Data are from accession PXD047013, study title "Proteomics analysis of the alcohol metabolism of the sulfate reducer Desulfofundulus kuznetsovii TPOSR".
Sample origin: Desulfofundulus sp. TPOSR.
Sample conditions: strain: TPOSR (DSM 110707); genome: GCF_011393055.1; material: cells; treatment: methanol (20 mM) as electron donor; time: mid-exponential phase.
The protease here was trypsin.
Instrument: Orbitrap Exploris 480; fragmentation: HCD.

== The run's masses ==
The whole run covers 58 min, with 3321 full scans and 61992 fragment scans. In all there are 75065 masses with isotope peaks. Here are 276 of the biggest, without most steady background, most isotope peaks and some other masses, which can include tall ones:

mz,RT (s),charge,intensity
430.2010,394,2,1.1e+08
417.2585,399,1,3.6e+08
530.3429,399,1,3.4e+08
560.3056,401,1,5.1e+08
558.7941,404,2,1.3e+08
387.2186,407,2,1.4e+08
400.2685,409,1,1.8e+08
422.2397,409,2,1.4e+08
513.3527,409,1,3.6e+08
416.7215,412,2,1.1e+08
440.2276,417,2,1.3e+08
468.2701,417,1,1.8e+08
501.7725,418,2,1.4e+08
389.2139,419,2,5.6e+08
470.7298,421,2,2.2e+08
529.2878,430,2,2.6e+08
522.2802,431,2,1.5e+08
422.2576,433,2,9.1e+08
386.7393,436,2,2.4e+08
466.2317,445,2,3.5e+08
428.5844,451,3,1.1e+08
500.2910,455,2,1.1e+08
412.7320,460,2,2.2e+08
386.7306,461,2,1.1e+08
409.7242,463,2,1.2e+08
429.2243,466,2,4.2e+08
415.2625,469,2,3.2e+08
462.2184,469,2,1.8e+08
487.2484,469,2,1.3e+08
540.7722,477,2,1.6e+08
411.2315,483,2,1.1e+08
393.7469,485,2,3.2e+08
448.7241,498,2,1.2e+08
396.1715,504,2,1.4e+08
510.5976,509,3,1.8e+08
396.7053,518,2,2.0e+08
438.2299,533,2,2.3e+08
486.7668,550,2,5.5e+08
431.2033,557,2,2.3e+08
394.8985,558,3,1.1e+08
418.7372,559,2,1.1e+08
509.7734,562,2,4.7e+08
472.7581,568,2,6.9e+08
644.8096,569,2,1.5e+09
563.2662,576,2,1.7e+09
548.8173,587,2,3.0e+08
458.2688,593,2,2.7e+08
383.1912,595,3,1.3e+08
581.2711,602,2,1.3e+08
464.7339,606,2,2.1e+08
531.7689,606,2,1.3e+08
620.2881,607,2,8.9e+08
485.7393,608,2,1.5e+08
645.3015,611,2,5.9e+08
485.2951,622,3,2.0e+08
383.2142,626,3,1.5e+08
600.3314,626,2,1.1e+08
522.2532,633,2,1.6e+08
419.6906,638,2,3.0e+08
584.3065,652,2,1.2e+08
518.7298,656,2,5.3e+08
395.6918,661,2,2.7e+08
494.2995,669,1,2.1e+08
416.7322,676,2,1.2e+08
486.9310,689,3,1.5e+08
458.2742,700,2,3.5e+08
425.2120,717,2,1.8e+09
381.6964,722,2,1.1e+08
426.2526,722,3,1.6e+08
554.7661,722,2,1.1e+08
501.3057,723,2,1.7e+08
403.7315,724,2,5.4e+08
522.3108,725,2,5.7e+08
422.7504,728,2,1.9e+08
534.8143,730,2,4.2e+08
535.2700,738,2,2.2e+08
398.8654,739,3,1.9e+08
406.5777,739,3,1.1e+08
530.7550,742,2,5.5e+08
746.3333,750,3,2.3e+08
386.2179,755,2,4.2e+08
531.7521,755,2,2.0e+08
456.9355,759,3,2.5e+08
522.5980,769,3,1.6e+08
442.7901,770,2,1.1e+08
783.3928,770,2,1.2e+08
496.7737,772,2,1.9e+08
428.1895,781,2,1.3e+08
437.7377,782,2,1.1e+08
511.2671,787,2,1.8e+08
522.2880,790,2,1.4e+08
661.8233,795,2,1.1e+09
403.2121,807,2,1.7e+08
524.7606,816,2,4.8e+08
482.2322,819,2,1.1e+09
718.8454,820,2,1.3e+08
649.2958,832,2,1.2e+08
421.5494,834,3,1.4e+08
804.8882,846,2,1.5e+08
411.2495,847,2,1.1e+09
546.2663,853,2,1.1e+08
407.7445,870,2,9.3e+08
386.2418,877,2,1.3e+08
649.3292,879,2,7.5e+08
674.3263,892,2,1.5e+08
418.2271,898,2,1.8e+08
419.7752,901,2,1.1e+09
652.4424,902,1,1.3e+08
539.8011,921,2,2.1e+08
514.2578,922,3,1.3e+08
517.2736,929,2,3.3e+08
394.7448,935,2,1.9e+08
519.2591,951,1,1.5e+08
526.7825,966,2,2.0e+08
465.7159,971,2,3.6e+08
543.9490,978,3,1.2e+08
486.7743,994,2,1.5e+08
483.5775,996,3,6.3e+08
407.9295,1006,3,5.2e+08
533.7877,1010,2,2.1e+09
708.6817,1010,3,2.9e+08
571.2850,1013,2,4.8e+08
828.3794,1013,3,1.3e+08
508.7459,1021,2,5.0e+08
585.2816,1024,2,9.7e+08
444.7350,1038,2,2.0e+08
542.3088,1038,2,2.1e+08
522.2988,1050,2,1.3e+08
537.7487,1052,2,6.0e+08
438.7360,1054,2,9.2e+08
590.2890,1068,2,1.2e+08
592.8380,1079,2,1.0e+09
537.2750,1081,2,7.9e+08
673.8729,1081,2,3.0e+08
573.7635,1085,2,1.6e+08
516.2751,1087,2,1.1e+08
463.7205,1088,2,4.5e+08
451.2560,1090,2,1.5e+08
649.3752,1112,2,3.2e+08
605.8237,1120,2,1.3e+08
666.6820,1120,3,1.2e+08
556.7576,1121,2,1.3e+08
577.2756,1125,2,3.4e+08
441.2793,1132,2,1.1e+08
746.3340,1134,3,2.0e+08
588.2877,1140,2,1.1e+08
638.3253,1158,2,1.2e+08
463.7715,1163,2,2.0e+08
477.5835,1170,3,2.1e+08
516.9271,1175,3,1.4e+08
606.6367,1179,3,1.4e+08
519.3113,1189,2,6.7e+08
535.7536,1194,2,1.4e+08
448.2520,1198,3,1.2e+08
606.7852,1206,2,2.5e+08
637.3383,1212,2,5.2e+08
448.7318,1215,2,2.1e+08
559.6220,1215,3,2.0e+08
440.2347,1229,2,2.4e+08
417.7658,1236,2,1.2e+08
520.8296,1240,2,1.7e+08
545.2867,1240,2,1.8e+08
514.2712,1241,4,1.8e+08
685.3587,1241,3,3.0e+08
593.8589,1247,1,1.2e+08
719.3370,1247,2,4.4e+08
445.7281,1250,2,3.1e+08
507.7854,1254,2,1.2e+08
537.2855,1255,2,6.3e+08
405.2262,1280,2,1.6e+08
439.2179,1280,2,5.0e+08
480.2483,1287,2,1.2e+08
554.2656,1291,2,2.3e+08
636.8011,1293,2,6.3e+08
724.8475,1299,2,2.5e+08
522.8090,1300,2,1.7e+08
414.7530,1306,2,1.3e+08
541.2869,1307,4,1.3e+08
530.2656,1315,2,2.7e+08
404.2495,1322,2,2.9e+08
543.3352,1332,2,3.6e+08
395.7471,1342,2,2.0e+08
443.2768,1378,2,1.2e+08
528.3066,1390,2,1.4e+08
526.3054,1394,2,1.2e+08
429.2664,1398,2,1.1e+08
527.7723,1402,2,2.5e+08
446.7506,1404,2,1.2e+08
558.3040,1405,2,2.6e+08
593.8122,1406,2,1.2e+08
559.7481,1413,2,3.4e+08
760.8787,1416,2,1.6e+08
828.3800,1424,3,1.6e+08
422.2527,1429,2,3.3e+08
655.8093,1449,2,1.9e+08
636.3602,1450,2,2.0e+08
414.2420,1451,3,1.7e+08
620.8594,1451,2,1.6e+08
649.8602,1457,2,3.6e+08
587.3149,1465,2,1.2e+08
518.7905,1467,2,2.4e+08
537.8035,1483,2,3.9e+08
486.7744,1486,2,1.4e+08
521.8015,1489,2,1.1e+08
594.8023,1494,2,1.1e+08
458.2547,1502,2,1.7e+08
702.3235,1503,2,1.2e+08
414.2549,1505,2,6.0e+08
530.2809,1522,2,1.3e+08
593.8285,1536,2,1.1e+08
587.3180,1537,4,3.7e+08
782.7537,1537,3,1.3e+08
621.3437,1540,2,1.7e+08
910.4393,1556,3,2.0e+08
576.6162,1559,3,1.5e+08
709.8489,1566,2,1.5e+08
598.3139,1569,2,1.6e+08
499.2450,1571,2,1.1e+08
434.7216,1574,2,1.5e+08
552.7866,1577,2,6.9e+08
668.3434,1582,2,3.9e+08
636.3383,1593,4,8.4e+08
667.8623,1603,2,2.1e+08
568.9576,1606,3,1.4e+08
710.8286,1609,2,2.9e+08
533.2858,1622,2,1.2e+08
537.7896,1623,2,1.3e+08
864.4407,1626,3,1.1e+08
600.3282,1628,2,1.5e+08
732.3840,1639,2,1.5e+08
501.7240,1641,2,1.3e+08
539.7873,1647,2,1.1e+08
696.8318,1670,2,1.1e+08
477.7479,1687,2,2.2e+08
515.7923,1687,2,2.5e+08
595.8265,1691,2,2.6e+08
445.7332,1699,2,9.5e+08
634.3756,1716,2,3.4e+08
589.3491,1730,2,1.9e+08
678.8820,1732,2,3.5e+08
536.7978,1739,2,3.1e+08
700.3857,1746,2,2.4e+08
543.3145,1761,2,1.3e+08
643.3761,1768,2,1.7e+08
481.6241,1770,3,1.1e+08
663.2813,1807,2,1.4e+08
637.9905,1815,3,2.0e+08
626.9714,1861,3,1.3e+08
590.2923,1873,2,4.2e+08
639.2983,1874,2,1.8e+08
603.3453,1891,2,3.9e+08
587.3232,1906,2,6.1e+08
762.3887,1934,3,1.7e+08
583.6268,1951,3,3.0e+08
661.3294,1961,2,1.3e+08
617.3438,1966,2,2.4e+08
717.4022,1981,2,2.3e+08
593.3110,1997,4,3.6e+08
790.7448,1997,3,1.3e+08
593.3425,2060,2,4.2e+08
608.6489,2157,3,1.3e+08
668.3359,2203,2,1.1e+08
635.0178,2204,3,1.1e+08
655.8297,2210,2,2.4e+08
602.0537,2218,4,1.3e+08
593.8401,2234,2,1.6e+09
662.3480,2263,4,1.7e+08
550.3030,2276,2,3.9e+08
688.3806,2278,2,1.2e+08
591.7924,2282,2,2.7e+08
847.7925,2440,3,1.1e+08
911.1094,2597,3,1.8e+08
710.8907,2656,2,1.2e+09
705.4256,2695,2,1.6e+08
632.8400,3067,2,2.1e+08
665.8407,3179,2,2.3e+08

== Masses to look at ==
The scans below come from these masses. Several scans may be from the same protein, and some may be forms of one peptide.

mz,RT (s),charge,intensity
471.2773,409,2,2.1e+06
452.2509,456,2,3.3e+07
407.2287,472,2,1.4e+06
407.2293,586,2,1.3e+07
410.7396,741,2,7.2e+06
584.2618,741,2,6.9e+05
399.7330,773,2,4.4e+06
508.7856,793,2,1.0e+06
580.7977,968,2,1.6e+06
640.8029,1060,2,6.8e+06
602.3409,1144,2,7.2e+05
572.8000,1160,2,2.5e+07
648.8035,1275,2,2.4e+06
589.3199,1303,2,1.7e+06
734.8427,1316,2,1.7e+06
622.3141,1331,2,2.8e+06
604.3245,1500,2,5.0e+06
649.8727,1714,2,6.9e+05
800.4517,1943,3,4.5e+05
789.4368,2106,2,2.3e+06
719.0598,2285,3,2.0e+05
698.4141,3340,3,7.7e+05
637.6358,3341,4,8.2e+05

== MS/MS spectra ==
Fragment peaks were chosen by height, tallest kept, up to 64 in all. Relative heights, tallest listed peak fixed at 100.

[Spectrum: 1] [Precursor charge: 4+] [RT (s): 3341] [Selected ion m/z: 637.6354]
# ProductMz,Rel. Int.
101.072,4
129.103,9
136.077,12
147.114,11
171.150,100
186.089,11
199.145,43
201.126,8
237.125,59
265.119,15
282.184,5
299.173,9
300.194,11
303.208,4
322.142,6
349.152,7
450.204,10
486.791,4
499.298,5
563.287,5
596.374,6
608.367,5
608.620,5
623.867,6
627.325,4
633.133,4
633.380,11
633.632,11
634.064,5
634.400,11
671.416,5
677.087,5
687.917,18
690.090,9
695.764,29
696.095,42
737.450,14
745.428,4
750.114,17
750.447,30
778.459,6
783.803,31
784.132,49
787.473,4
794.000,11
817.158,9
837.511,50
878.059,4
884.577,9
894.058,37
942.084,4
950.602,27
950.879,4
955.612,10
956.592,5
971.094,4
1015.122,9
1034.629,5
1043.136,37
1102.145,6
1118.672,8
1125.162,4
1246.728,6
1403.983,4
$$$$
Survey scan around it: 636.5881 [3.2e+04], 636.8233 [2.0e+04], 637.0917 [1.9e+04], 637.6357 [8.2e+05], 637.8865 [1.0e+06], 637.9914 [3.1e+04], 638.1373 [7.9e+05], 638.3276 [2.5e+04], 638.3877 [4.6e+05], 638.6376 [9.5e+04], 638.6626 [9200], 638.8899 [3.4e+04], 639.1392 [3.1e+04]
Assignments: 101.072 [imm. Q], 129.103 [y1-H2O+], 136.077 [imm. Y], 147.114 [y1+], 171.150 [a2+], 186.089 [int. GQ], 199.145 [b2+], 201.126 [int. VT], 237.125 [int. TY-CO], 265.119 [int. TY], 282.184 [b3-H2O+], 299.173 [int. GQL], 300.194 [b3+], 303.208 [y3+], 322.142 [int. TYG], 349.152 [int. YGQ], 450.204 [int. TYGQ], 596.374 [y17+++], 623.867 [y12++], 633.133 [p-H2O++++], 633.380 [p-NH3++++], 633.632 [p-NH3++++ isotope], 634.064 [y18+++], 634.400 [y18+++ isotope], 687.917 [y13++], 695.764 [y20+++], 696.095 [y20+++ isotope], 737.450 [y14++], 750.114 [y21+++], 750.447 [y21+++ isotope], 783.803 [y22+++], 784.132 [y22+++ isotope], 794.000 [y15++], 837.511 [y16++], 884.577 [y9+], 894.058 [y17++], 942.084 [y18-NH3++], 950.602 [y18++], 955.612 [y10+], 1034.629 [y20-NH3++], 1043.136 [y20++], 1118.672 [y11+], 1246.728 [y12+]
Candidates: {"VVTYGQLLSLVKQYAAALRGLGVK": "99%"}

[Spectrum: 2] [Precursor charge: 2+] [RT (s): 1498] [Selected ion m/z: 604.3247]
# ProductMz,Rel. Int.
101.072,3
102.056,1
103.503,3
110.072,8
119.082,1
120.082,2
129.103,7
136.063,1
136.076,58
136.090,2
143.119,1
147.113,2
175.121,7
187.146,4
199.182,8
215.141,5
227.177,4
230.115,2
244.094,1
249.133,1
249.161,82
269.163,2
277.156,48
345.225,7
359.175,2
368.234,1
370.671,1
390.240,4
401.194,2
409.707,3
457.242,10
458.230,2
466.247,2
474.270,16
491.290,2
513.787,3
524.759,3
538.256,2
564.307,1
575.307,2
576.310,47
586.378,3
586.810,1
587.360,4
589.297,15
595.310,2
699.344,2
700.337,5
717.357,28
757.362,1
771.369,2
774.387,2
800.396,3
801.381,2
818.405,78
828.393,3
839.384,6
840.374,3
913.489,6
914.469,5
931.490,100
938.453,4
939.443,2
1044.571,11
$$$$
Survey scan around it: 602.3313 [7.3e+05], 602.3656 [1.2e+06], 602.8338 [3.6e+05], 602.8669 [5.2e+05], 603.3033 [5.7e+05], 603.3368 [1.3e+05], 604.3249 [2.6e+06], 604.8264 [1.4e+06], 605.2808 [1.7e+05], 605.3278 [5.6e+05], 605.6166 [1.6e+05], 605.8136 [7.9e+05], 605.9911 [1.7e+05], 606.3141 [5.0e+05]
Assignments: 101.072 [imm. Q], 102.056 [imm. E], 136.076 [imm. Y], 175.121 [y1+], 187.146 [int. LT-CO], 199.182 [int. LL-CO], 215.141 [int. LT], 227.177 [int. LL], 230.115 [int. TQ], 244.094 [int. QD], 249.161 [a2+], 277.156 [b2+], 345.225 [y3+], 390.240 [b3+], 401.194 [y7-NH3++], 409.707 [y7++], 457.242 [y4-NH3+], 458.230 [int. LTQD], 466.247 [y8++], 474.270 [y4+], 491.290 [b4+], 513.787 [y9-H2O++], 589.297 [y5+], 595.310 [p-H2O++], 699.344 [y6-H2O+], 700.337 [y6-NH3+], 717.357 [y6+], 800.396 [y7-H2O+], 801.381 [y7-NH3+], 818.405 [y7+], 913.489 [y8-H2O+], 914.469 [y8-NH3+], 931.490 [y8+], 1044.571 [y9+]
Candidates: {"YLLTQDEGLR": "99%"}

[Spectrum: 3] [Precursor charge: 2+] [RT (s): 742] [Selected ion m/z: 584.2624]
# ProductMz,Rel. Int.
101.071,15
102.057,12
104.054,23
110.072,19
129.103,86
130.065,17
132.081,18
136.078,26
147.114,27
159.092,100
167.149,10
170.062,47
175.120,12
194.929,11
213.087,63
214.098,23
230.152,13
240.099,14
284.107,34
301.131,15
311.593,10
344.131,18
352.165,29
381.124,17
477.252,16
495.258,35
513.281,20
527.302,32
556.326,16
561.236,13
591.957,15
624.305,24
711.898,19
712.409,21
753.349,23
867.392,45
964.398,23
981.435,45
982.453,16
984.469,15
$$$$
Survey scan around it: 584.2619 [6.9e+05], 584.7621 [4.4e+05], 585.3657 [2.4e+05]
Assignments: 101.071 [imm. Q], 102.057 [imm. E], 129.103 [y1-H2O+], 136.078 [imm. Y], 147.114 [y1+], 159.092 [imm. W], 284.107 [b2-NH3+], 301.131 [b2+], 477.252 [y4-H2O+], 495.258 [y4+], 624.305 [y5+], 753.349 [y6+], 867.392 [y7+], 964.398 [y8-NH3+], 981.435 [y8+]
Candidates: {"WNNEEGYQK": "99%"}

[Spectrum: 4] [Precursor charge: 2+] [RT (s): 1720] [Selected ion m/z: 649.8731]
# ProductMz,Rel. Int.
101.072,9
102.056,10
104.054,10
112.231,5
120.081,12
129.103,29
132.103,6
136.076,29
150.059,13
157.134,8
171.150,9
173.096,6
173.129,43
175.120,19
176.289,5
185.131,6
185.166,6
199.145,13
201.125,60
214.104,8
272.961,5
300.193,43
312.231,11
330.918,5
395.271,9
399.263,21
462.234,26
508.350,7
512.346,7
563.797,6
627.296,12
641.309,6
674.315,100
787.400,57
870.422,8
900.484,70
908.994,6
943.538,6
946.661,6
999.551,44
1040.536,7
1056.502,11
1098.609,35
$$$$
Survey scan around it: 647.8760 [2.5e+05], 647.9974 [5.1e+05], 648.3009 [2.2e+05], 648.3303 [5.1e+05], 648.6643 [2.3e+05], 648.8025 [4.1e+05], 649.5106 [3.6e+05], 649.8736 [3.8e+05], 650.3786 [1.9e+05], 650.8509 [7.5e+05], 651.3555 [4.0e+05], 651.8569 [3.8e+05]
Assignments: 102.056 [imm. E], 171.150 [int. VV-CO], 173.129 [a2+], 175.120 [y1+], 199.145 [int. VV], 201.125 [b2+], 300.193 [b3+], 312.231 [int. VVL], 399.263 [b4+], 462.234 [y4+], 512.346 [b5+], 674.315 [y6+], 787.400 [y7+], 900.484 [y8+], 999.551 [y9+]
Candidates: {"TVVVLLPDTGER": "99%"}

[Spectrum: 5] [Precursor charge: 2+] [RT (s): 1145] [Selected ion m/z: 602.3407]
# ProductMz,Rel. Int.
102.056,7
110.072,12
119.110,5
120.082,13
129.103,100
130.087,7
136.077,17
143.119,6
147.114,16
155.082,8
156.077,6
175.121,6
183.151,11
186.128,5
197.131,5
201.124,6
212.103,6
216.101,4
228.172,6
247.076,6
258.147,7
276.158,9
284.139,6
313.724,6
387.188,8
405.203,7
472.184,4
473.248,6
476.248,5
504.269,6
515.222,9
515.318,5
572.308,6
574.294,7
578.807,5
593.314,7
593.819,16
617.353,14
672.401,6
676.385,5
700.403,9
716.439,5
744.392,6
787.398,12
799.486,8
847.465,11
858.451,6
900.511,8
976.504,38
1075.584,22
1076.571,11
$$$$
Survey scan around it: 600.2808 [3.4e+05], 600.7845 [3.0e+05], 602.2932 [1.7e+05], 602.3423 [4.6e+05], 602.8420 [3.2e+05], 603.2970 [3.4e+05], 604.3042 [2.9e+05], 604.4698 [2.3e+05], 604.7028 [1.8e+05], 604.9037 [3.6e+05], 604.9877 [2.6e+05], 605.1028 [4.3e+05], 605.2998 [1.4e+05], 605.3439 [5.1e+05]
Assignments: 102.056 [imm. E], 129.103 [y1-H2O+], 130.087 [y1-NH3+], 147.114 [y1+], 228.172 [b2+], 258.147 [y2-H2O+], 276.158 [y2+], 387.188 [y3-H2O+], 405.203 [y3+], 473.248 [int. EMVL], 504.269 [y4+], 593.819 [p-NH3++], 617.353 [y5+], 700.403 [b6+], 799.486 [b7+], 847.465 [y7+], 976.504 [y8+], 1075.584 [y9+]
Candidates: {"KVEMVLVEEK": "99%"}

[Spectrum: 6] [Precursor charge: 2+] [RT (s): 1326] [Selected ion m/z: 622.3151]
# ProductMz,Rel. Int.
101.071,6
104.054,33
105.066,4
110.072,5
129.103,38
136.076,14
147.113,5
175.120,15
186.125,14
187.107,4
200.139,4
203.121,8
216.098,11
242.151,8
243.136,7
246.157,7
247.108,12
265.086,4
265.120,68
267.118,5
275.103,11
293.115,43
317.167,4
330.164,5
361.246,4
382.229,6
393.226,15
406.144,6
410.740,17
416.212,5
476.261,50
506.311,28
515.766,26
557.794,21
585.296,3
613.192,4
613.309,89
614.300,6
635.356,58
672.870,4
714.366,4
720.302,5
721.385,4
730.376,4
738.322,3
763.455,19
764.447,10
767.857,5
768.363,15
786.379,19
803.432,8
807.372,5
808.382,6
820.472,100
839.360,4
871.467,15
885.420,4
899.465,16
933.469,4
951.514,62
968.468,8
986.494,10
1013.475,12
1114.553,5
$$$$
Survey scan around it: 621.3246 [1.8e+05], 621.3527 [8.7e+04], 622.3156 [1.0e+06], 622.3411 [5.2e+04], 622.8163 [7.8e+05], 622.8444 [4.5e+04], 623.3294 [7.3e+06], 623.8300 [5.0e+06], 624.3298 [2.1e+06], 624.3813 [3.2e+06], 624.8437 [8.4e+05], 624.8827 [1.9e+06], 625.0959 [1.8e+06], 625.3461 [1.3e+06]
Assignments: 104.054 [imm. M], 136.076 [imm. Y], 175.120 [y1+], 186.125 [int. GK], 243.136 [int. EL], 246.157 [y2+], 265.120 [a2+], 275.103 [b2-H2O+], 293.115 [b2+], 317.167 [int. MGK], 382.229 [y6++], 393.226 [y3+], 406.144 [b3-H2O+], 410.740 [y7++], 476.261 [y8++], 506.311 [y4+], 557.794 [y9++], 613.309 [p-H2O++], 635.356 [y5+], 720.302 [b6-H2O+], 738.322 [b6+], 763.455 [y6+], 820.472 [y7+], 951.514 [y8+]
Candidates: {"EYMGKELFAR": "99%"}

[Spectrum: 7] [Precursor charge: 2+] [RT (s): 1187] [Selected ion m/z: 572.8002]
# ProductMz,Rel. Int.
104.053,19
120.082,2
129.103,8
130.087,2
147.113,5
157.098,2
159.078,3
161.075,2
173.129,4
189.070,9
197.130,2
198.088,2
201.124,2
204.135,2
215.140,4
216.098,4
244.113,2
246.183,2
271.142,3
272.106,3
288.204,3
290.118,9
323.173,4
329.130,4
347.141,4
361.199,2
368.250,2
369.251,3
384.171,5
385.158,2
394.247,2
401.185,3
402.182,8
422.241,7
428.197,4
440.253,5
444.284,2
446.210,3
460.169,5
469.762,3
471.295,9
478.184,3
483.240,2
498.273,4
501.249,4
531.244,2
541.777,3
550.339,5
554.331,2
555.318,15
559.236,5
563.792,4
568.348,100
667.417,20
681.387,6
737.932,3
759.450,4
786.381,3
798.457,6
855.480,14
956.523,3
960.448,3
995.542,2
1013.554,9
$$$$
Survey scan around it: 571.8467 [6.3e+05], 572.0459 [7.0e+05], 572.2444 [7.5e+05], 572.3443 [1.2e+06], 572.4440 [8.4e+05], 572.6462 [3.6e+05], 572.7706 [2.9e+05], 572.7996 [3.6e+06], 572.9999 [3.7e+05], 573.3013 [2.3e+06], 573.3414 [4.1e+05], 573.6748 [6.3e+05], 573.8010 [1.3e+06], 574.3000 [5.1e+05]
Assignments: 104.053 [imm. M], 129.103 [y1-H2O+], 130.087 [y1-NH3+], 147.113 [y1+], 159.078 [int. GT], 161.075 [a2+], 189.070 [b2+], 197.130 [int. VP], 198.088 [int. GTG-H2O], 216.098 [int. GTG], 246.183 [y2+], 272.106 [b3-H2O+], 290.118 [b3+], 323.173 [int. PPQ], 329.130 [b4-H2O+], 347.141 [b4+], 422.241 [int. VPPQ], 460.169 [b5-H2O+], 469.762 [y9-H2O++], 471.295 [y4+], 478.184 [b5+], 498.273 [y10-H2O++], 559.236 [b6-H2O+], 563.792 [p-H2O++], 568.348 [y5+], 667.417 [y6+], 798.457 [y7+], 855.480 [y8+], 956.523 [y9+], 995.542 [y10-H2O+], 1013.554 [y10+]
Candidates: {"MGTGMVPPQVK": "99%"}

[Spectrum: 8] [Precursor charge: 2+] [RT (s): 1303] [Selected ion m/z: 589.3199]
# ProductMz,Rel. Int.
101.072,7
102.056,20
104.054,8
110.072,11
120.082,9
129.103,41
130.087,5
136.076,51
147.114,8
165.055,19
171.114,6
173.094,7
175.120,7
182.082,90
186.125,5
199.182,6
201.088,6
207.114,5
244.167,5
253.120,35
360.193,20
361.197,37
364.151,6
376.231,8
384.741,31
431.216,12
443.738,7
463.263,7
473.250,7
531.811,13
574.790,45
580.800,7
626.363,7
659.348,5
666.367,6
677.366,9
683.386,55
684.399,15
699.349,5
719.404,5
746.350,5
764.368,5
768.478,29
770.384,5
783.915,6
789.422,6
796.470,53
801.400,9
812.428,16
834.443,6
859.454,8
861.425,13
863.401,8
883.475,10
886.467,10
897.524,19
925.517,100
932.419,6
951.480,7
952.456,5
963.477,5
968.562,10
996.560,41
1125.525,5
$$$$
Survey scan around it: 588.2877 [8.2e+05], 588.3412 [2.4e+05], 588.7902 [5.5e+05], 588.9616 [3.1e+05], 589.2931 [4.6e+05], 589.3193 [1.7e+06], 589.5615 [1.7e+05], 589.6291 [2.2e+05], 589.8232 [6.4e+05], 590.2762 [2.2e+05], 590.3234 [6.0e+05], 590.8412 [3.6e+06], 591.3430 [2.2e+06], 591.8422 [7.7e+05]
Assignments: 102.056 [imm. E], 136.076 [imm. Y], 171.114 [int. GI], 173.094 [int. EA-CO], 182.082 [y1+], 199.182 [a2+], 201.088 [int. EA], 253.120 [y2+], 364.151 [y3-H2O+], 463.263 [b8++], 580.800 [p-NH3++], 626.363 [b5+], 666.367 [b6-NH3+], 683.386 [b6+], 768.478 [a7+], 796.470 [b7+], 897.524 [a8+], 925.517 [b8+], 968.562 [a9+], 996.560 [b9+]
Candidates: {"ILRENGIEAY": "99%"}

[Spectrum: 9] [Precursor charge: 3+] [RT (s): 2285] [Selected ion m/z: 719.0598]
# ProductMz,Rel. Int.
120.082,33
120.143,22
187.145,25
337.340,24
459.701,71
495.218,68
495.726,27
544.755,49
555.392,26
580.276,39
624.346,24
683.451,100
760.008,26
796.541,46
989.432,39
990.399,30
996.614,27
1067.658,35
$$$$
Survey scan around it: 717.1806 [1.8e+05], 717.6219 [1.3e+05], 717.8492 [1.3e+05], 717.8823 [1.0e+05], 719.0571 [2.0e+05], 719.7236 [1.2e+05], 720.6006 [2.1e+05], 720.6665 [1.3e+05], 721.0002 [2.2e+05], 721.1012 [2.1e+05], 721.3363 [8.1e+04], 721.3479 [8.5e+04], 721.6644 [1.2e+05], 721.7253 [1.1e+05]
Assignments: 555.392 [y5+], 683.451 [y7+], 796.541 [y8+], 989.432 [b10+], 996.614 [y10+], 1067.658 [y11+]
Candidates: {"M(+15.99)VTSPDEAAAVAAEIGAPVVIK": "90%"}

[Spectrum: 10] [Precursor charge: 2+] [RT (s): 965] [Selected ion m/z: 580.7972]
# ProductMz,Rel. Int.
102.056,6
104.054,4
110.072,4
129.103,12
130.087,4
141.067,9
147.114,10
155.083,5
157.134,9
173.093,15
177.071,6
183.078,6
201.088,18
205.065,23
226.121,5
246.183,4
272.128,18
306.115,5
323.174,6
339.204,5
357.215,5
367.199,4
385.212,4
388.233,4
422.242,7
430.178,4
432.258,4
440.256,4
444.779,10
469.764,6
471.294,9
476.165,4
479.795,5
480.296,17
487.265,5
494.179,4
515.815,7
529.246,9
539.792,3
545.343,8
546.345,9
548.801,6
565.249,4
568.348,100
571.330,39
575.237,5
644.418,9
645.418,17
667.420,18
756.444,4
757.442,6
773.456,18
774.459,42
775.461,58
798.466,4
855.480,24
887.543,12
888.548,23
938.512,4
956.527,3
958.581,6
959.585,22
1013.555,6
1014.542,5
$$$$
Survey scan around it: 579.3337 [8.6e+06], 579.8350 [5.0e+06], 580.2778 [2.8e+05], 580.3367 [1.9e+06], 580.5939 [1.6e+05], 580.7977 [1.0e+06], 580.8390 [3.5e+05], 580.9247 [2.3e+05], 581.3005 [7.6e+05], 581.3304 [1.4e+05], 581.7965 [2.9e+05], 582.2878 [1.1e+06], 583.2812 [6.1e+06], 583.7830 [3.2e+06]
Against scan 7, this peptide measures about 15.99 Da heavier. The peaks in common include scan 7's y2+, y4+, y5+, y6+, y7+, y8+, y9+ and y10+. Shifted by that mass: that scan's b2+ to 205.065, b3+ to 306.115, b5+ to 494.179.
Assignments: 104.054 [imm. M], 129.103 [y1-H2O+], 130.087 [y1-NH3+], 141.067 [b2-CH4SO+], 147.114 [y1+], 177.071 [a2+], 205.065 [b2+], 246.183 [y2+], 306.115 [b3+], 323.174 [int. PPQ], 357.215 [y3-NH3+], 422.242 [int. VPPQ], 430.178 [b5-CH4SO+], 469.764 [y9-H2O++], 471.294 [y4+], 476.165 [b5-H2O+], 494.179 [b5+], 529.246 [b6-CH4SO+], 548.801 [p-CH4SO++], 568.348 [y5+], 575.237 [b6-H2O+], 667.420 [y6+], 798.466 [y7+], 855.480 [y8+], 938.512 [y9-H2O+], 956.527 [y9+], 1013.555 [y10+]
Candidates: {"M(+15.99)GTGMVPPQVK": "99%"}
Looks chimeric with: EAAIEVIREK (2+, m/z 579.33): 201.088 [b2+], 272.128 [b3+], 385.212 [b4+], 432.258 [y3+], 545.343 [y4+], 644.418 [y5+], 773.456 [y6+]

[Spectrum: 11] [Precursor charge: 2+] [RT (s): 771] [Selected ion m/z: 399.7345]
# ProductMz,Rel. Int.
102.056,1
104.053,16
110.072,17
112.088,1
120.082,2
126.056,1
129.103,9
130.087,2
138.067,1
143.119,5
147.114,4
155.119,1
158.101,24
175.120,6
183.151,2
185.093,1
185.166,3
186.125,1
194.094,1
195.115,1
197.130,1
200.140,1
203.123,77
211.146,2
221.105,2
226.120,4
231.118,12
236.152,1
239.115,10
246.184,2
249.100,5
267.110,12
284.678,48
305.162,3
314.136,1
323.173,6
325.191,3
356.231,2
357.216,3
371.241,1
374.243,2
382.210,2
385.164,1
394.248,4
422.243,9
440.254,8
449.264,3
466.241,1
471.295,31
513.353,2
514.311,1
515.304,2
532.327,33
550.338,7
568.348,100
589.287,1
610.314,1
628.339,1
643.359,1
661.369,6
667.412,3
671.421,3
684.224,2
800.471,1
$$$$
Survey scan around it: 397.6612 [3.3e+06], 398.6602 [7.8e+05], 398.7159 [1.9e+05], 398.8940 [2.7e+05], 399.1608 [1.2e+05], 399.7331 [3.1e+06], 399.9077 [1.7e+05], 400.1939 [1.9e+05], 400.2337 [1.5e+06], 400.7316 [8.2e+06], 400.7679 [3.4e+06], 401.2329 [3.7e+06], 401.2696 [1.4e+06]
Against scan 7, the neutral mass is about 346.13 Da lighter. Shared peaks include scan 7's y1+, y2+, y4+, y5+ and y6+.
Assignments: 104.053 [imm. M], 129.103 [y1-H2O+], 130.087 [y1-NH3+], 147.114 [y1+], 195.115 [int. PP], 197.130 [int. VP], 203.123 [a2+], 226.120 [int. PQ], 231.118 [b2+], 236.152 [y4++], 246.184 [y2+], 284.678 [y5++], 323.173 [int. PPQ], 325.191 [int. PQV], 356.231 [y3-H2O+], 357.216 [y3-NH3+], 374.243 [y3+], 422.243 [int. VPPQ], 471.295 [y4+], 568.348 [y5+], 667.412 [y6+]
Candidates: {"MVPPQVK": "99%"}

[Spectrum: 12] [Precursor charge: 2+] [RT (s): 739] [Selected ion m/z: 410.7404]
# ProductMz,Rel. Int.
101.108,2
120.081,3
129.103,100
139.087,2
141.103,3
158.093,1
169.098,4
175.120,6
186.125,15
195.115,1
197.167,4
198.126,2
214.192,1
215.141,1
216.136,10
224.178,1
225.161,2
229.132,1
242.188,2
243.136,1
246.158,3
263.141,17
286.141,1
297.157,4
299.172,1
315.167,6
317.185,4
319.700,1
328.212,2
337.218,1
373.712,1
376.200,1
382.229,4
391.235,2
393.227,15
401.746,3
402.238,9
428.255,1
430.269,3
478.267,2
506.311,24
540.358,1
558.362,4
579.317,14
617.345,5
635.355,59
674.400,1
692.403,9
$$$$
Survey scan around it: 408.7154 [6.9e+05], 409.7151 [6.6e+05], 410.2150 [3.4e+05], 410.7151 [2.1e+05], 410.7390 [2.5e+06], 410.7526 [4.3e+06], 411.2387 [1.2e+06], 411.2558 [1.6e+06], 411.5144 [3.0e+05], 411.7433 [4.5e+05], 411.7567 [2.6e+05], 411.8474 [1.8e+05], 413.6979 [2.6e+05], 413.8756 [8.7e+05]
Relative to scan 6, the neutral mass is about 423.15 Da lighter. The peaks in common include scan 6's y1+, y2+, y3+, y4+, y5+ and y6++. Moved by the same mass: that scan's b6+ to 315.167 (b3+ here).
Assignments: 101.108 [imm. K], 120.081 [imm. F], 158.093 [y1-NH3+], 169.098 [b2-NH3+], 175.120 [y1+], 186.125 [b2+], 215.141 [int. EL-CO], 229.132 [y2-NH3+], 243.136 [int. EL], 246.158 [y2+], 297.157 [b3-H2O+], 315.167 [b3+], 373.712 [y6-NH3++], 376.200 [y3-NH3+], 382.229 [y6++], 393.227 [y3+], 428.255 [b4+], 506.311 [y4+], 617.345 [y5-H2O+], 635.355 [y5+]
Candidates: {"GKELFAR": "85%", "GKEIFAR": "15%"}
I/L variants: identical fragment masses.

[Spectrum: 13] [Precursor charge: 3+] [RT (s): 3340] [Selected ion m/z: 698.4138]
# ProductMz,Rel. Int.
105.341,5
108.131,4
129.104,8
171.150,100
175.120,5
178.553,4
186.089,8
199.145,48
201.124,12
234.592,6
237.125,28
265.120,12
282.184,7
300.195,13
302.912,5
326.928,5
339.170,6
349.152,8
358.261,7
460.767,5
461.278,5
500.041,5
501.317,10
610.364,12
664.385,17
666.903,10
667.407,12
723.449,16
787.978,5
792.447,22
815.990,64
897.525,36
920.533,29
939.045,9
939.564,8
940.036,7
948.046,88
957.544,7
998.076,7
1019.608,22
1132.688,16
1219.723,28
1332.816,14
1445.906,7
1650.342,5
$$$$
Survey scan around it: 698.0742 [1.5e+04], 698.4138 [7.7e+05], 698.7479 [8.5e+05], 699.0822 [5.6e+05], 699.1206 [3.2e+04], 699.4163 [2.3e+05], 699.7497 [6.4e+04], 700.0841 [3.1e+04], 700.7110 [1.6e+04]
Against scan 1, the neutral mass is about 454.29 Da lighter. Recurring here: that scan's b2+ and b3+. Moved by the same mass, divided by the ion's charge: that scan's y10+ to 501.317 (y5+ here), y11+ to 664.385 (y6+ here), y12+ to 792.447 (y7+ here), y13++ to 460.767 (y8++ here), y16++ to 610.364 (y11++ here).
Assignments: 171.150 [a2+], 175.120 [y1+], 186.089 [int. GQ], 199.145 [b2+], 201.124 [int. VT], 237.125 [int. TY-CO], 265.120 [int. TY], 282.184 [b3-H2O+], 300.195 [b3+], 349.152 [int. YGQ], 460.767 [y8++], 501.317 [y5+], 610.364 [y11++], 664.385 [y6+], 666.903 [y12++], 667.407 [y12++ isotope], 723.449 [y13++], 792.447 [y7+], 815.990 [y15++], 897.525 [y16++], 920.533 [y8+], 939.045 [y17-H2O++], 948.046 [y17++], 1019.608 [y9+], 1132.688 [y10+], 1219.723 [y11+], 1332.816 [y12+], 1445.906 [y13+]
Candidates: {"VVTYGQLLSLVKQYAAALR": "99%"}

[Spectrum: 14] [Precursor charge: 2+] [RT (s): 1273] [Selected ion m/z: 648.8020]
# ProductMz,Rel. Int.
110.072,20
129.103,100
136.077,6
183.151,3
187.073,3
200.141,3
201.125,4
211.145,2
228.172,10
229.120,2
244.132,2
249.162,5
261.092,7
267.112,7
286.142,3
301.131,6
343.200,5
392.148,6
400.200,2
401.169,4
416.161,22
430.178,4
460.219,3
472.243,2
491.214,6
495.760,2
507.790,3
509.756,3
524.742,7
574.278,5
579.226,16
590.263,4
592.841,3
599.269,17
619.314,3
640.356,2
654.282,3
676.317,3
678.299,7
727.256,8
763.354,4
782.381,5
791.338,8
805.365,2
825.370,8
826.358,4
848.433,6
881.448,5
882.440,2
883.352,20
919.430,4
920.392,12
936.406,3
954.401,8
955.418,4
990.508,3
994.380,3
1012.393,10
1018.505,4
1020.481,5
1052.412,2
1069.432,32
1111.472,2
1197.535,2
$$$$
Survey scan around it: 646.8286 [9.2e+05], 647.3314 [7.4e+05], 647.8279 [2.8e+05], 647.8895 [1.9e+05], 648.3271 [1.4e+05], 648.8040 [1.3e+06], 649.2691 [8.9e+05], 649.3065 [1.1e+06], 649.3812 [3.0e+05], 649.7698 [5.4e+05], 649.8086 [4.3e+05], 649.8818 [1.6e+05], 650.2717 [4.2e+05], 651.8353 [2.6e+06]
Assignments: no assignments
Candidates: no peptide assigned

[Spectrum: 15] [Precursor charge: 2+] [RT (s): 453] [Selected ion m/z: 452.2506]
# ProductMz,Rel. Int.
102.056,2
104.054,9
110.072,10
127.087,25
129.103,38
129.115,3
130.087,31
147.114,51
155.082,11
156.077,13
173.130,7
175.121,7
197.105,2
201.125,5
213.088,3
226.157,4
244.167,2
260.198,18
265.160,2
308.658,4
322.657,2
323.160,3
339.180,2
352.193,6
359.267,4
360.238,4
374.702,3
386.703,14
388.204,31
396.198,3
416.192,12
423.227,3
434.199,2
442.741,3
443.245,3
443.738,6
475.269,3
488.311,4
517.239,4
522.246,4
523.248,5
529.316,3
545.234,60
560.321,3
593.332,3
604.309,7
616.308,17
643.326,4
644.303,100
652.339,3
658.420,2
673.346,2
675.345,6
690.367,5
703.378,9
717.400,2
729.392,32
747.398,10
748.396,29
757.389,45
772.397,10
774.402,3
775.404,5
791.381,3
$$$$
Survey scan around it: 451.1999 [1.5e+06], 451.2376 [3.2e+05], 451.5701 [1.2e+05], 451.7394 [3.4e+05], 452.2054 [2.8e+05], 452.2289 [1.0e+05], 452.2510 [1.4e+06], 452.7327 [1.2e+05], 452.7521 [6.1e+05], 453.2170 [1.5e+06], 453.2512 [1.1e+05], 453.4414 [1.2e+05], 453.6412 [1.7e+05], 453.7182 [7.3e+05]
Assignments: 102.056 [imm. E], 129.103 [y1-H2O+], 129.115 [imm. R], 130.087 [y1-NH3+], 147.114 [y1+], 197.105 [b2-NH3+], 260.198 [y2+], 322.657 [b6++], 359.267 [y3+], 416.192 [b4+], 443.245 [p-H2O++], 443.738 [p-NH3++], 488.311 [y4+], 517.239 [a5+], 545.234 [b5+], 616.308 [a6+], 644.303 [b6+], 673.346 [y6-NH3+], 690.367 [y6+], 729.392 [a7+], 757.389 [b7+]
Candidates: {"GRSDEVIK": "99%"}

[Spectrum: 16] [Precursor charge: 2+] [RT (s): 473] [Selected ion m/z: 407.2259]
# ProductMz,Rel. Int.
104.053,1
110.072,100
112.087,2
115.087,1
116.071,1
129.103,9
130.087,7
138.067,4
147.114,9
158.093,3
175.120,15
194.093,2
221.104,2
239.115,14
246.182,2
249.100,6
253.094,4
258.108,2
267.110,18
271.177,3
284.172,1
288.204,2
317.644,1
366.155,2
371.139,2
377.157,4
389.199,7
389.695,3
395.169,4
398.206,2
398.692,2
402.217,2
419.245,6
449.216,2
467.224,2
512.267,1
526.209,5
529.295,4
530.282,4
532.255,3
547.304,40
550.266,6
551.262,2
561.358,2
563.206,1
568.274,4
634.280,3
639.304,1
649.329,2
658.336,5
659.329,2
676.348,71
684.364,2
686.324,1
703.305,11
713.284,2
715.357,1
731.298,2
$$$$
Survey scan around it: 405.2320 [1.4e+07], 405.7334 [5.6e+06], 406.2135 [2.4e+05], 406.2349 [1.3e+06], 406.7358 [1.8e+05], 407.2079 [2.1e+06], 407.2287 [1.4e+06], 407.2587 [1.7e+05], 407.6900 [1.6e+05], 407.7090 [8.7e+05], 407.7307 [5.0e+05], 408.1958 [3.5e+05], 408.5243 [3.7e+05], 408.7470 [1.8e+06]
Assignments: 110.072 [imm. H], 129.103 [y1-H2O+], 130.087 [y1-NH3+], 147.114 [y1+], 246.182 [y2+], 253.094 [b2+], 449.216 [b4-H2O+], 467.224 [b4+], 550.266 [b5-H2O+], 561.358 [y5+], 568.274 [b5+], 649.329 [b6-H2O+]
Candidates: {"HDLTTVK": "40%"}

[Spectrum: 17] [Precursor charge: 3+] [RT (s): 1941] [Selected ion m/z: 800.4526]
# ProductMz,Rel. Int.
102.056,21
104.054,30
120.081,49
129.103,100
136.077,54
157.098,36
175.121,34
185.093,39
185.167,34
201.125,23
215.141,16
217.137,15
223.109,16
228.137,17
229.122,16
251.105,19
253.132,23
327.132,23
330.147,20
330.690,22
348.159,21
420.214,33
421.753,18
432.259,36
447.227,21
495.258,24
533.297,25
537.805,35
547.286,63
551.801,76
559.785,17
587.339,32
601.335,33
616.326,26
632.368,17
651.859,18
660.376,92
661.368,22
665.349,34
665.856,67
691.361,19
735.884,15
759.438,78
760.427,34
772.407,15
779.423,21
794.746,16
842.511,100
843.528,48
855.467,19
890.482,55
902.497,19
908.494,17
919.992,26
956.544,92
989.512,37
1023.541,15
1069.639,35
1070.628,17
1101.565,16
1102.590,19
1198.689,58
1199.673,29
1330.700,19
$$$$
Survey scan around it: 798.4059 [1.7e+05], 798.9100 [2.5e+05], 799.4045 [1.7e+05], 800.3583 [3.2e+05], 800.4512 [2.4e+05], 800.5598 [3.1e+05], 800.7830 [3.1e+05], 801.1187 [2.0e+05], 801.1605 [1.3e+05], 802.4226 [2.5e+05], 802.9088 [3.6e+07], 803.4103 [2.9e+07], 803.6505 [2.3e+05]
Assignments: 102.056 [imm. E], 120.081 [imm. F], 129.103 [y1-H2O+], 420.214 [y4+], 421.753 [y8++], 495.258 [b8++], 533.297 [y5+], 551.801 [b9++], 601.335 [b10++], 632.368 [y6+], 665.856 [b11++], 772.407 [b6-NH3+], 779.423 [b13++], 842.511 [y8+], 956.544 [y9+], 989.512 [b8+], 1069.639 [y10+], 1102.590 [b9+], 1198.689 [y11+], 1330.700 [b11+]
Candidates: {"IFREKDAELVEINPLVLSGEK": "90%"}

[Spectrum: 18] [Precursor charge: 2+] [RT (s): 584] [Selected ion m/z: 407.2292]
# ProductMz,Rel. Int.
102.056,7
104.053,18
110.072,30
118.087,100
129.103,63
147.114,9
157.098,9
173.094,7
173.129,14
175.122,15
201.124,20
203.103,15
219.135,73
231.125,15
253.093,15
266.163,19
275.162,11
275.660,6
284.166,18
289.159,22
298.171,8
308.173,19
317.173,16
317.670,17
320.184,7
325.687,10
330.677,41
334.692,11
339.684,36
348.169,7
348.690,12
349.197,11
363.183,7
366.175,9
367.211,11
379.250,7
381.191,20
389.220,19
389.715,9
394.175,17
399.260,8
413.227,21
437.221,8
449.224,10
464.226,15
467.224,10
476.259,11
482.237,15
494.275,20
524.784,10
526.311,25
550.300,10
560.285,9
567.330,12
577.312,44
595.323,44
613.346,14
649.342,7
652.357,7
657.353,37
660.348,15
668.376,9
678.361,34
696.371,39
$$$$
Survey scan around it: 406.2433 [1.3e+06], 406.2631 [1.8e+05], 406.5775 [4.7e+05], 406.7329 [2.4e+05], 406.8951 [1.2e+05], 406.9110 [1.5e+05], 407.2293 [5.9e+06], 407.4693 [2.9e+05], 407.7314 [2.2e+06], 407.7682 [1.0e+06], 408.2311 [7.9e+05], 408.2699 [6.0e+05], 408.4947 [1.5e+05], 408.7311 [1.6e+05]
Assignments: 110.072 [imm. H], 118.087 [y1+], 201.124 [y2-H2O+], 203.103 [int. TT], 219.135 [y2+], 253.093 [int. HD], 266.163 [b2+], 289.159 [b5-H2O++], 320.184 [y3+], 339.684 [b6-H2O++], 348.690 [b6++], 363.183 [b3-H2O+], 381.191 [b3+], 476.259 [b4-H2O+], 494.275 [b4+], 567.330 [a5+], 577.312 [b5-H2O+], 595.323 [b5+], 668.376 [a6+], 678.361 [b6-H2O+], 696.371 [b6+]
Candidates: {"KHDLTTV": "95%"}

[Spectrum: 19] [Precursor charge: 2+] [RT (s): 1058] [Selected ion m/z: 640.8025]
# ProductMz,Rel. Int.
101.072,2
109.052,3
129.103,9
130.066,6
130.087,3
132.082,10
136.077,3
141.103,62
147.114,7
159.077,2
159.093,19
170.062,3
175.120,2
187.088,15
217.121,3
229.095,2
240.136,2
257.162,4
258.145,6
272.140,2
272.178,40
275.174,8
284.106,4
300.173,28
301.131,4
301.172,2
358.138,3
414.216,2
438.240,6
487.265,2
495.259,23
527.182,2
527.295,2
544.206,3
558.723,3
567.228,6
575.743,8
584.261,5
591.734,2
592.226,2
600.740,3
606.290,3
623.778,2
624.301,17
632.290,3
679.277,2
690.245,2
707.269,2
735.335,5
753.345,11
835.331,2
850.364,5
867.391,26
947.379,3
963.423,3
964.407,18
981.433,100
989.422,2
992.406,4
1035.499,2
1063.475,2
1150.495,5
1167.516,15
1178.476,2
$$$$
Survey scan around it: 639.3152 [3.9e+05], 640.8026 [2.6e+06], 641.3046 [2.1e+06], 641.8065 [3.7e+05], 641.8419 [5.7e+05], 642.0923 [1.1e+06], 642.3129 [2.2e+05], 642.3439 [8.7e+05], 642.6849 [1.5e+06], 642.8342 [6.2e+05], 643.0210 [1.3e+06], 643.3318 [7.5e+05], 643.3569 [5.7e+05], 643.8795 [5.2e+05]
Against scan 3, this peptide measures about 113.08 Da heavier. Recurring here: scan 3's y1+, y4+, y5+, y6+, y7+ and y8+. Moved by the same mass: scan 3's b2+ to 414.216 (b3+ here).
Assignments: 101.072 [imm. Q], 129.103 [y1-H2O+], 130.087 [y1-NH3+], 136.077 [imm. Y], 147.114 [y1+], 159.093 [imm. W], 229.095 [int. NN], 257.162 [y2-H2O+], 258.145 [y2-NH3+], 272.178 [a2+], 275.174 [y2+], 300.173 [b2+], 301.131 [int. WN], 358.138 [int. NNE], 414.216 [b3+], 438.240 [y3+], 495.259 [y4+], 575.743 [y9-NH3++], 584.261 [y9++], 606.290 [y5-H2O+], 624.301 [y5+], 632.290 [p-NH3++], 735.335 [y6-H2O+], 753.345 [y6+], 850.364 [y7-NH3+], 867.391 [y7+], 963.423 [y8-H2O+], 964.407 [y8-NH3+], 981.433 [y8+], 1150.495 [y9-NH3+], 1167.516 [y9+]
Candidates: {"LWNNEEGYQK": "99%"}

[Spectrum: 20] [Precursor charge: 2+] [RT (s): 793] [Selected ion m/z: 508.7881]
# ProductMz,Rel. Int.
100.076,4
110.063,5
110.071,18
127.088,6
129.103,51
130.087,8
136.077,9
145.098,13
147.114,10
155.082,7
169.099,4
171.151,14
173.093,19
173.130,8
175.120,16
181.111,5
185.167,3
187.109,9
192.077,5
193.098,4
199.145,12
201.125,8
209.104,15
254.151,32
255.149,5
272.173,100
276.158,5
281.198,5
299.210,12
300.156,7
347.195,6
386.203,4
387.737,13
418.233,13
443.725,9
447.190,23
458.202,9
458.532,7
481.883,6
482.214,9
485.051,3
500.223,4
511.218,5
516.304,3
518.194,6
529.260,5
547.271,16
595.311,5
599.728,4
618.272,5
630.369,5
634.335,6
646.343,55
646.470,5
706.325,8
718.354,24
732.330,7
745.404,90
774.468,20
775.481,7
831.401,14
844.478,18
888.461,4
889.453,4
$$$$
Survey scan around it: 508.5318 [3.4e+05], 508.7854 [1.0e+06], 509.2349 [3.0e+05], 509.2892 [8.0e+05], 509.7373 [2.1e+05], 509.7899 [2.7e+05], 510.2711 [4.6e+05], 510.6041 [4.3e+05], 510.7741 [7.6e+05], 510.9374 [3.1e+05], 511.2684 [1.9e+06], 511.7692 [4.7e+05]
Assignments: 129.103 [y1-H2O+], 130.087 [y1-NH3+], 145.098 [a2+], 147.114 [y1+], 155.082 [b2-H2O+], 173.093 [b2+], 254.151 [b3-H2O+], 276.158 [y2+], 300.156 [int. VEA], 347.195 [y3+], 418.233 [y4+], 529.260 [y5-H2O+], 547.271 [y5+], 646.343 [y6+], 745.404 [y7+], 844.478 [y8+]
Candidates: {"ATVVVEAAEK": "99%"}

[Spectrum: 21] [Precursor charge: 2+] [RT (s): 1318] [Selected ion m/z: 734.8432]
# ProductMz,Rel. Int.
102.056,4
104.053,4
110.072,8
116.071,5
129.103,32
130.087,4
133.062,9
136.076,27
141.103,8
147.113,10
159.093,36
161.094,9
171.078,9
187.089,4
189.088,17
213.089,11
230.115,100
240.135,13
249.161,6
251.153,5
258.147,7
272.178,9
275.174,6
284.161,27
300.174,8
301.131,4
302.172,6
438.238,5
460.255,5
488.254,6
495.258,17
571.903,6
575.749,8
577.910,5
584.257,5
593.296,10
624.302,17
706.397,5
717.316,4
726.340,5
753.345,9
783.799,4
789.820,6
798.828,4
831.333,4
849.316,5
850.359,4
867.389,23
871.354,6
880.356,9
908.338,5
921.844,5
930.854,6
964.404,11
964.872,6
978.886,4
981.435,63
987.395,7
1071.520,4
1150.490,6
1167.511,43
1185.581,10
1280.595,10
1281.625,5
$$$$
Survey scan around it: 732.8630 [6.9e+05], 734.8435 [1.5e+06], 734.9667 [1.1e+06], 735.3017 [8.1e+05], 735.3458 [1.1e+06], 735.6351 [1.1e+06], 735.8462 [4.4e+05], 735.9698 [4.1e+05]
Compared with scan 19, this peptide measures about 188.08 Da heavier. The peaks in common include that scan's y3+, y4+, y5+, y6+, y7+, y8+, y9+ and y9++. Moved by the same mass: scan 19's b2+ to 488.254 (b4+ here).
Assignments: 102.056 [imm. E], 129.103 [y1-H2O+], 130.087 [y1-NH3+], 136.076 [imm. Y], 147.113 [y1+], 159.093 [imm. W], 161.094 [a2+], 171.078 [b2-H2O+], 189.088 [b2+], 258.147 [y2-NH3+], 272.178 [int. LW-CO], 275.174 [y2+], 284.161 [b3-H2O+], 300.174 [int. LW], 301.131 [int. WN], 302.172 [b3+], 438.238 [y3+], 460.255 [a4+], 488.254 [b4+], 495.258 [y4+], 575.749 [y9-NH3++], 584.257 [y9++], 624.302 [y5+], 753.345 [y6+], 850.359 [y7-NH3+], 867.389 [y7+], 964.404 [y8-NH3+], 981.435 [y8+], 1150.490 [y9-NH3+], 1167.511 [y9+], 1280.595 [y10+]
Candidates: {"STLWNNEEGYQK": "99%"}

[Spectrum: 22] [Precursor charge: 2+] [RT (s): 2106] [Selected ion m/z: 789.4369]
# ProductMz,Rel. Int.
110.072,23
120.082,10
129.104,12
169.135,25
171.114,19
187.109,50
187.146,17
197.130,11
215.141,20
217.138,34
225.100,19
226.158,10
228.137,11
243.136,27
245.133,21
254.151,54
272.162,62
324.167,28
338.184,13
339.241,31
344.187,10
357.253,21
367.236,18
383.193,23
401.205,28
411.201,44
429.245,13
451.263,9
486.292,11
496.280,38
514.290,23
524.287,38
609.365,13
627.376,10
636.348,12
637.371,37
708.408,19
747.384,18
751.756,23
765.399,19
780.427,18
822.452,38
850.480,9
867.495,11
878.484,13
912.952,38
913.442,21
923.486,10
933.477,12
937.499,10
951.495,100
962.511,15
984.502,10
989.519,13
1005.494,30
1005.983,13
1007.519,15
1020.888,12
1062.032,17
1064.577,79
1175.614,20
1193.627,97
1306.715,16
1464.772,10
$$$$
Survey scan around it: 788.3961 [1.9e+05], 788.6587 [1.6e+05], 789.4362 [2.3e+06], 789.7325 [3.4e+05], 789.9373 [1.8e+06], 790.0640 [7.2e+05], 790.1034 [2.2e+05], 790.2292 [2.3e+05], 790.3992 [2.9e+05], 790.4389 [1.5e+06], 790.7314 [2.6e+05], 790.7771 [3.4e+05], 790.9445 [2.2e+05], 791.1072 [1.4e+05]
Assignments: 110.072 [imm. H], 171.114 [b2+], 187.109 [y2+], 187.146 [int. TI-CO], 197.130 [int. TI-H2O], 215.141 [int. TI], 225.100 [int. SH], 243.136 [int. IE], 254.151 [b3-H2O+], 272.162 [b3+], 324.167 [y3+], 338.184 [int. ISH], 344.187 [int. TIE], 367.236 [b4-H2O+], 401.205 [int. GTIE], 411.201 [y4+], 486.292 [a5+], 496.280 [b5-H2O+], 514.290 [b5+], 524.287 [y5+], 609.365 [b6-H2O+], 627.376 [b6+], 637.371 [y6+], 708.408 [y7+], 780.427 [p-H2O++], 822.452 [y8+], 923.486 [b9-H2O+], 933.477 [y9-H2O+], 951.495 [y9+], 1064.577 [y10+], 1175.614 [y11-H2O+], 1193.627 [y11+], 1306.715 [y12+], 1464.772 [y14+]
Candidates: {"IGTIEIENALISHPA": "99%"}

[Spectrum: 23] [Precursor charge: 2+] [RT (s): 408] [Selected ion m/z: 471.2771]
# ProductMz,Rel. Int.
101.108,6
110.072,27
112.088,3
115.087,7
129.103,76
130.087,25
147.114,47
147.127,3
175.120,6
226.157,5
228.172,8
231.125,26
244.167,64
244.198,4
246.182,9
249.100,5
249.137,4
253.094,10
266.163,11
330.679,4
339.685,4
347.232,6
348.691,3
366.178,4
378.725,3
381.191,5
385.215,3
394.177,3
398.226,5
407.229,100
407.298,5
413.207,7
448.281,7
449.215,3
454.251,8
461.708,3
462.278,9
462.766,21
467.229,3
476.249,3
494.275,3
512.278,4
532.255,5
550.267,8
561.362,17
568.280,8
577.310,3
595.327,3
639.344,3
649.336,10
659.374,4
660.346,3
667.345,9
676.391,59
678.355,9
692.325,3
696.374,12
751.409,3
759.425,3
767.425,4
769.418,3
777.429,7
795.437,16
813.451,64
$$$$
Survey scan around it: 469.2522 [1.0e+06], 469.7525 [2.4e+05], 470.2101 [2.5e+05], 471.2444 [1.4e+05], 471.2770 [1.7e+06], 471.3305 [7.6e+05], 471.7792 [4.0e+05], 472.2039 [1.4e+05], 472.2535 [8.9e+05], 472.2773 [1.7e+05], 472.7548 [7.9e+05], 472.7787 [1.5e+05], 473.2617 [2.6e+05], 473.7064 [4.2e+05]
Compared with scan 18, the neutral mass is about 128.10 Da heavier. The peaks in common include that scan's b2+, b3+, b4+, b5+, b6+ and b6++. Shifted by that mass: scan 18's y1+ to 246.182 (y2+ here), y2+ to 347.232 (y3+ here), y3+ to 448.281 (y4+ here).
Assignments: 101.108 [a1+], 110.072 [imm. H], 129.103 [y1-H2O+], 130.087 [y1-NH3+], 147.114 [y1+], 228.172 [y2-H2O+], 246.182 [y2+], 249.137 [b2-NH3+], 253.094 [int. HD], 266.163 [b2+], 339.685 [b6-H2O++], 347.232 [y3+], 348.691 [b6++], 366.178 [int. HDL], 381.191 [b3+], 398.226 [b7++], 407.229 [y7++], 448.281 [y4+], 462.278 [p-H2O++], 462.766 [p-NH3++], 467.229 [int. HDLT], 494.275 [b4+], 561.362 [y5+], 577.310 [b5-H2O+], 595.327 [b5+], 659.374 [y6-NH3+], 676.391 [y6+], 678.355 [b6-H2O+], 696.374 [b6+], 777.429 [b7-H2O+], 795.437 [b7+], 813.451 [y7+]
Candidates: {"KHDLTTVK": "99%"}

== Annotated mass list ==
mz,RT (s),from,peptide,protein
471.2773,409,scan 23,KHDLTTVK,Acetyl-CoA synthetase (A0A1M6KFQ1)
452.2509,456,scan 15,GRSDEVIK,Acetyl-CoA synthetase (A0A1M6KFQ1)
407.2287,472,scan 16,HDLTTVK (only a guess),"Acetyl-CoA synthetase (A0A1M6KFQ1), if the peptide is right"
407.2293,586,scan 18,KHDLTTV,Acetyl-CoA synthetase (A0A1M6KFQ1)
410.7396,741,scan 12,GKELFAR,sucC
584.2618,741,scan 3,WNNEEGYQK,Acetyl-CoA synthetase (A0A1M6KFQ1)
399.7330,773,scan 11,MVPPQVK,Acetyl-CoA synthetase (A0A1M6KFQ1)
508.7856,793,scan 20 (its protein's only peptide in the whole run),ATVVVEAAEK,DNA processing protein (A0A1M6EXR1) (rests on one peptide)
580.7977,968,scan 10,M(+15.99)GTGMVPPQVK,Acetyl-CoA synthetase (A0A1M6KFQ1)
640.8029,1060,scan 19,LWNNEEGYQK,Acetyl-CoA synthetase (A0A1M6KFQ1)
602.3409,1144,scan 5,KVEMVLVEEK,sucC
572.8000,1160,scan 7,MGTGMVPPQVK,Acetyl-CoA synthetase (A0A1M6KFQ1)
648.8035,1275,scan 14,unlabelled,-
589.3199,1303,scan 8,ILRENGIEAY,sucC
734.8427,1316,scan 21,STLWNNEEGYQK,Acetyl-CoA synthetase (A0A1M6KFQ1)
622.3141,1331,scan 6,EYMGKELFAR,sucC
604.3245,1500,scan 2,YLLTQDEGLR,Acetyl-CoA synthetase (A0A1M6KFQ1)
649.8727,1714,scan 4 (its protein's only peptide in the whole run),TVVVLLPDTGER,cysK (rests on one peptide)
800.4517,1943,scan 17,IFREKDAELVEINPLVLSGEK,sucC
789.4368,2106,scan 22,IGTIEIENALISHPA,Acetyl-CoA synthetase (A0A1M6KFQ1)
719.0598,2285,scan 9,M(+15.99)VTSPDEAAAVAAEIGAPVVIK,sucC
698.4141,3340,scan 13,VVTYGQLLSLVKQYAAALR,Acetyl-CoA synthetase (A0A1M6KFQ1)
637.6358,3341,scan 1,VVTYGQLLSLVKQYAAALRGLGVK,Acetyl-CoA synthetase (A0A1M6KFQ1)

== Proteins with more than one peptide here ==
- Scans 1, 2, 3, 7, 10, 11, 13, 15, 18, 19, 21, 22 and 23: 12 peptides of Acetyl-CoA synthetase (SAMN02745219_02866, A0A1M6KFQ1, Desulfofundulus thermosubterraneus). These scans cover residues 5-15, 98-121, 173-182, 367-374, 471-482, 513-520 and 526-540 of its 648 residues. Scan 16 may belong here too.
- Scans 5, 6, 8, 9, 12 and 17: 6 peptides of Succinate--CoA ligase [ADP-forming] subunit beta (sucC, A0A1M6BK30, Desulfofundulus thermosubterraneus). These scans cover residues 5-14, 24-45, 84-93, 176-196 and 344-353 of its 371 residues.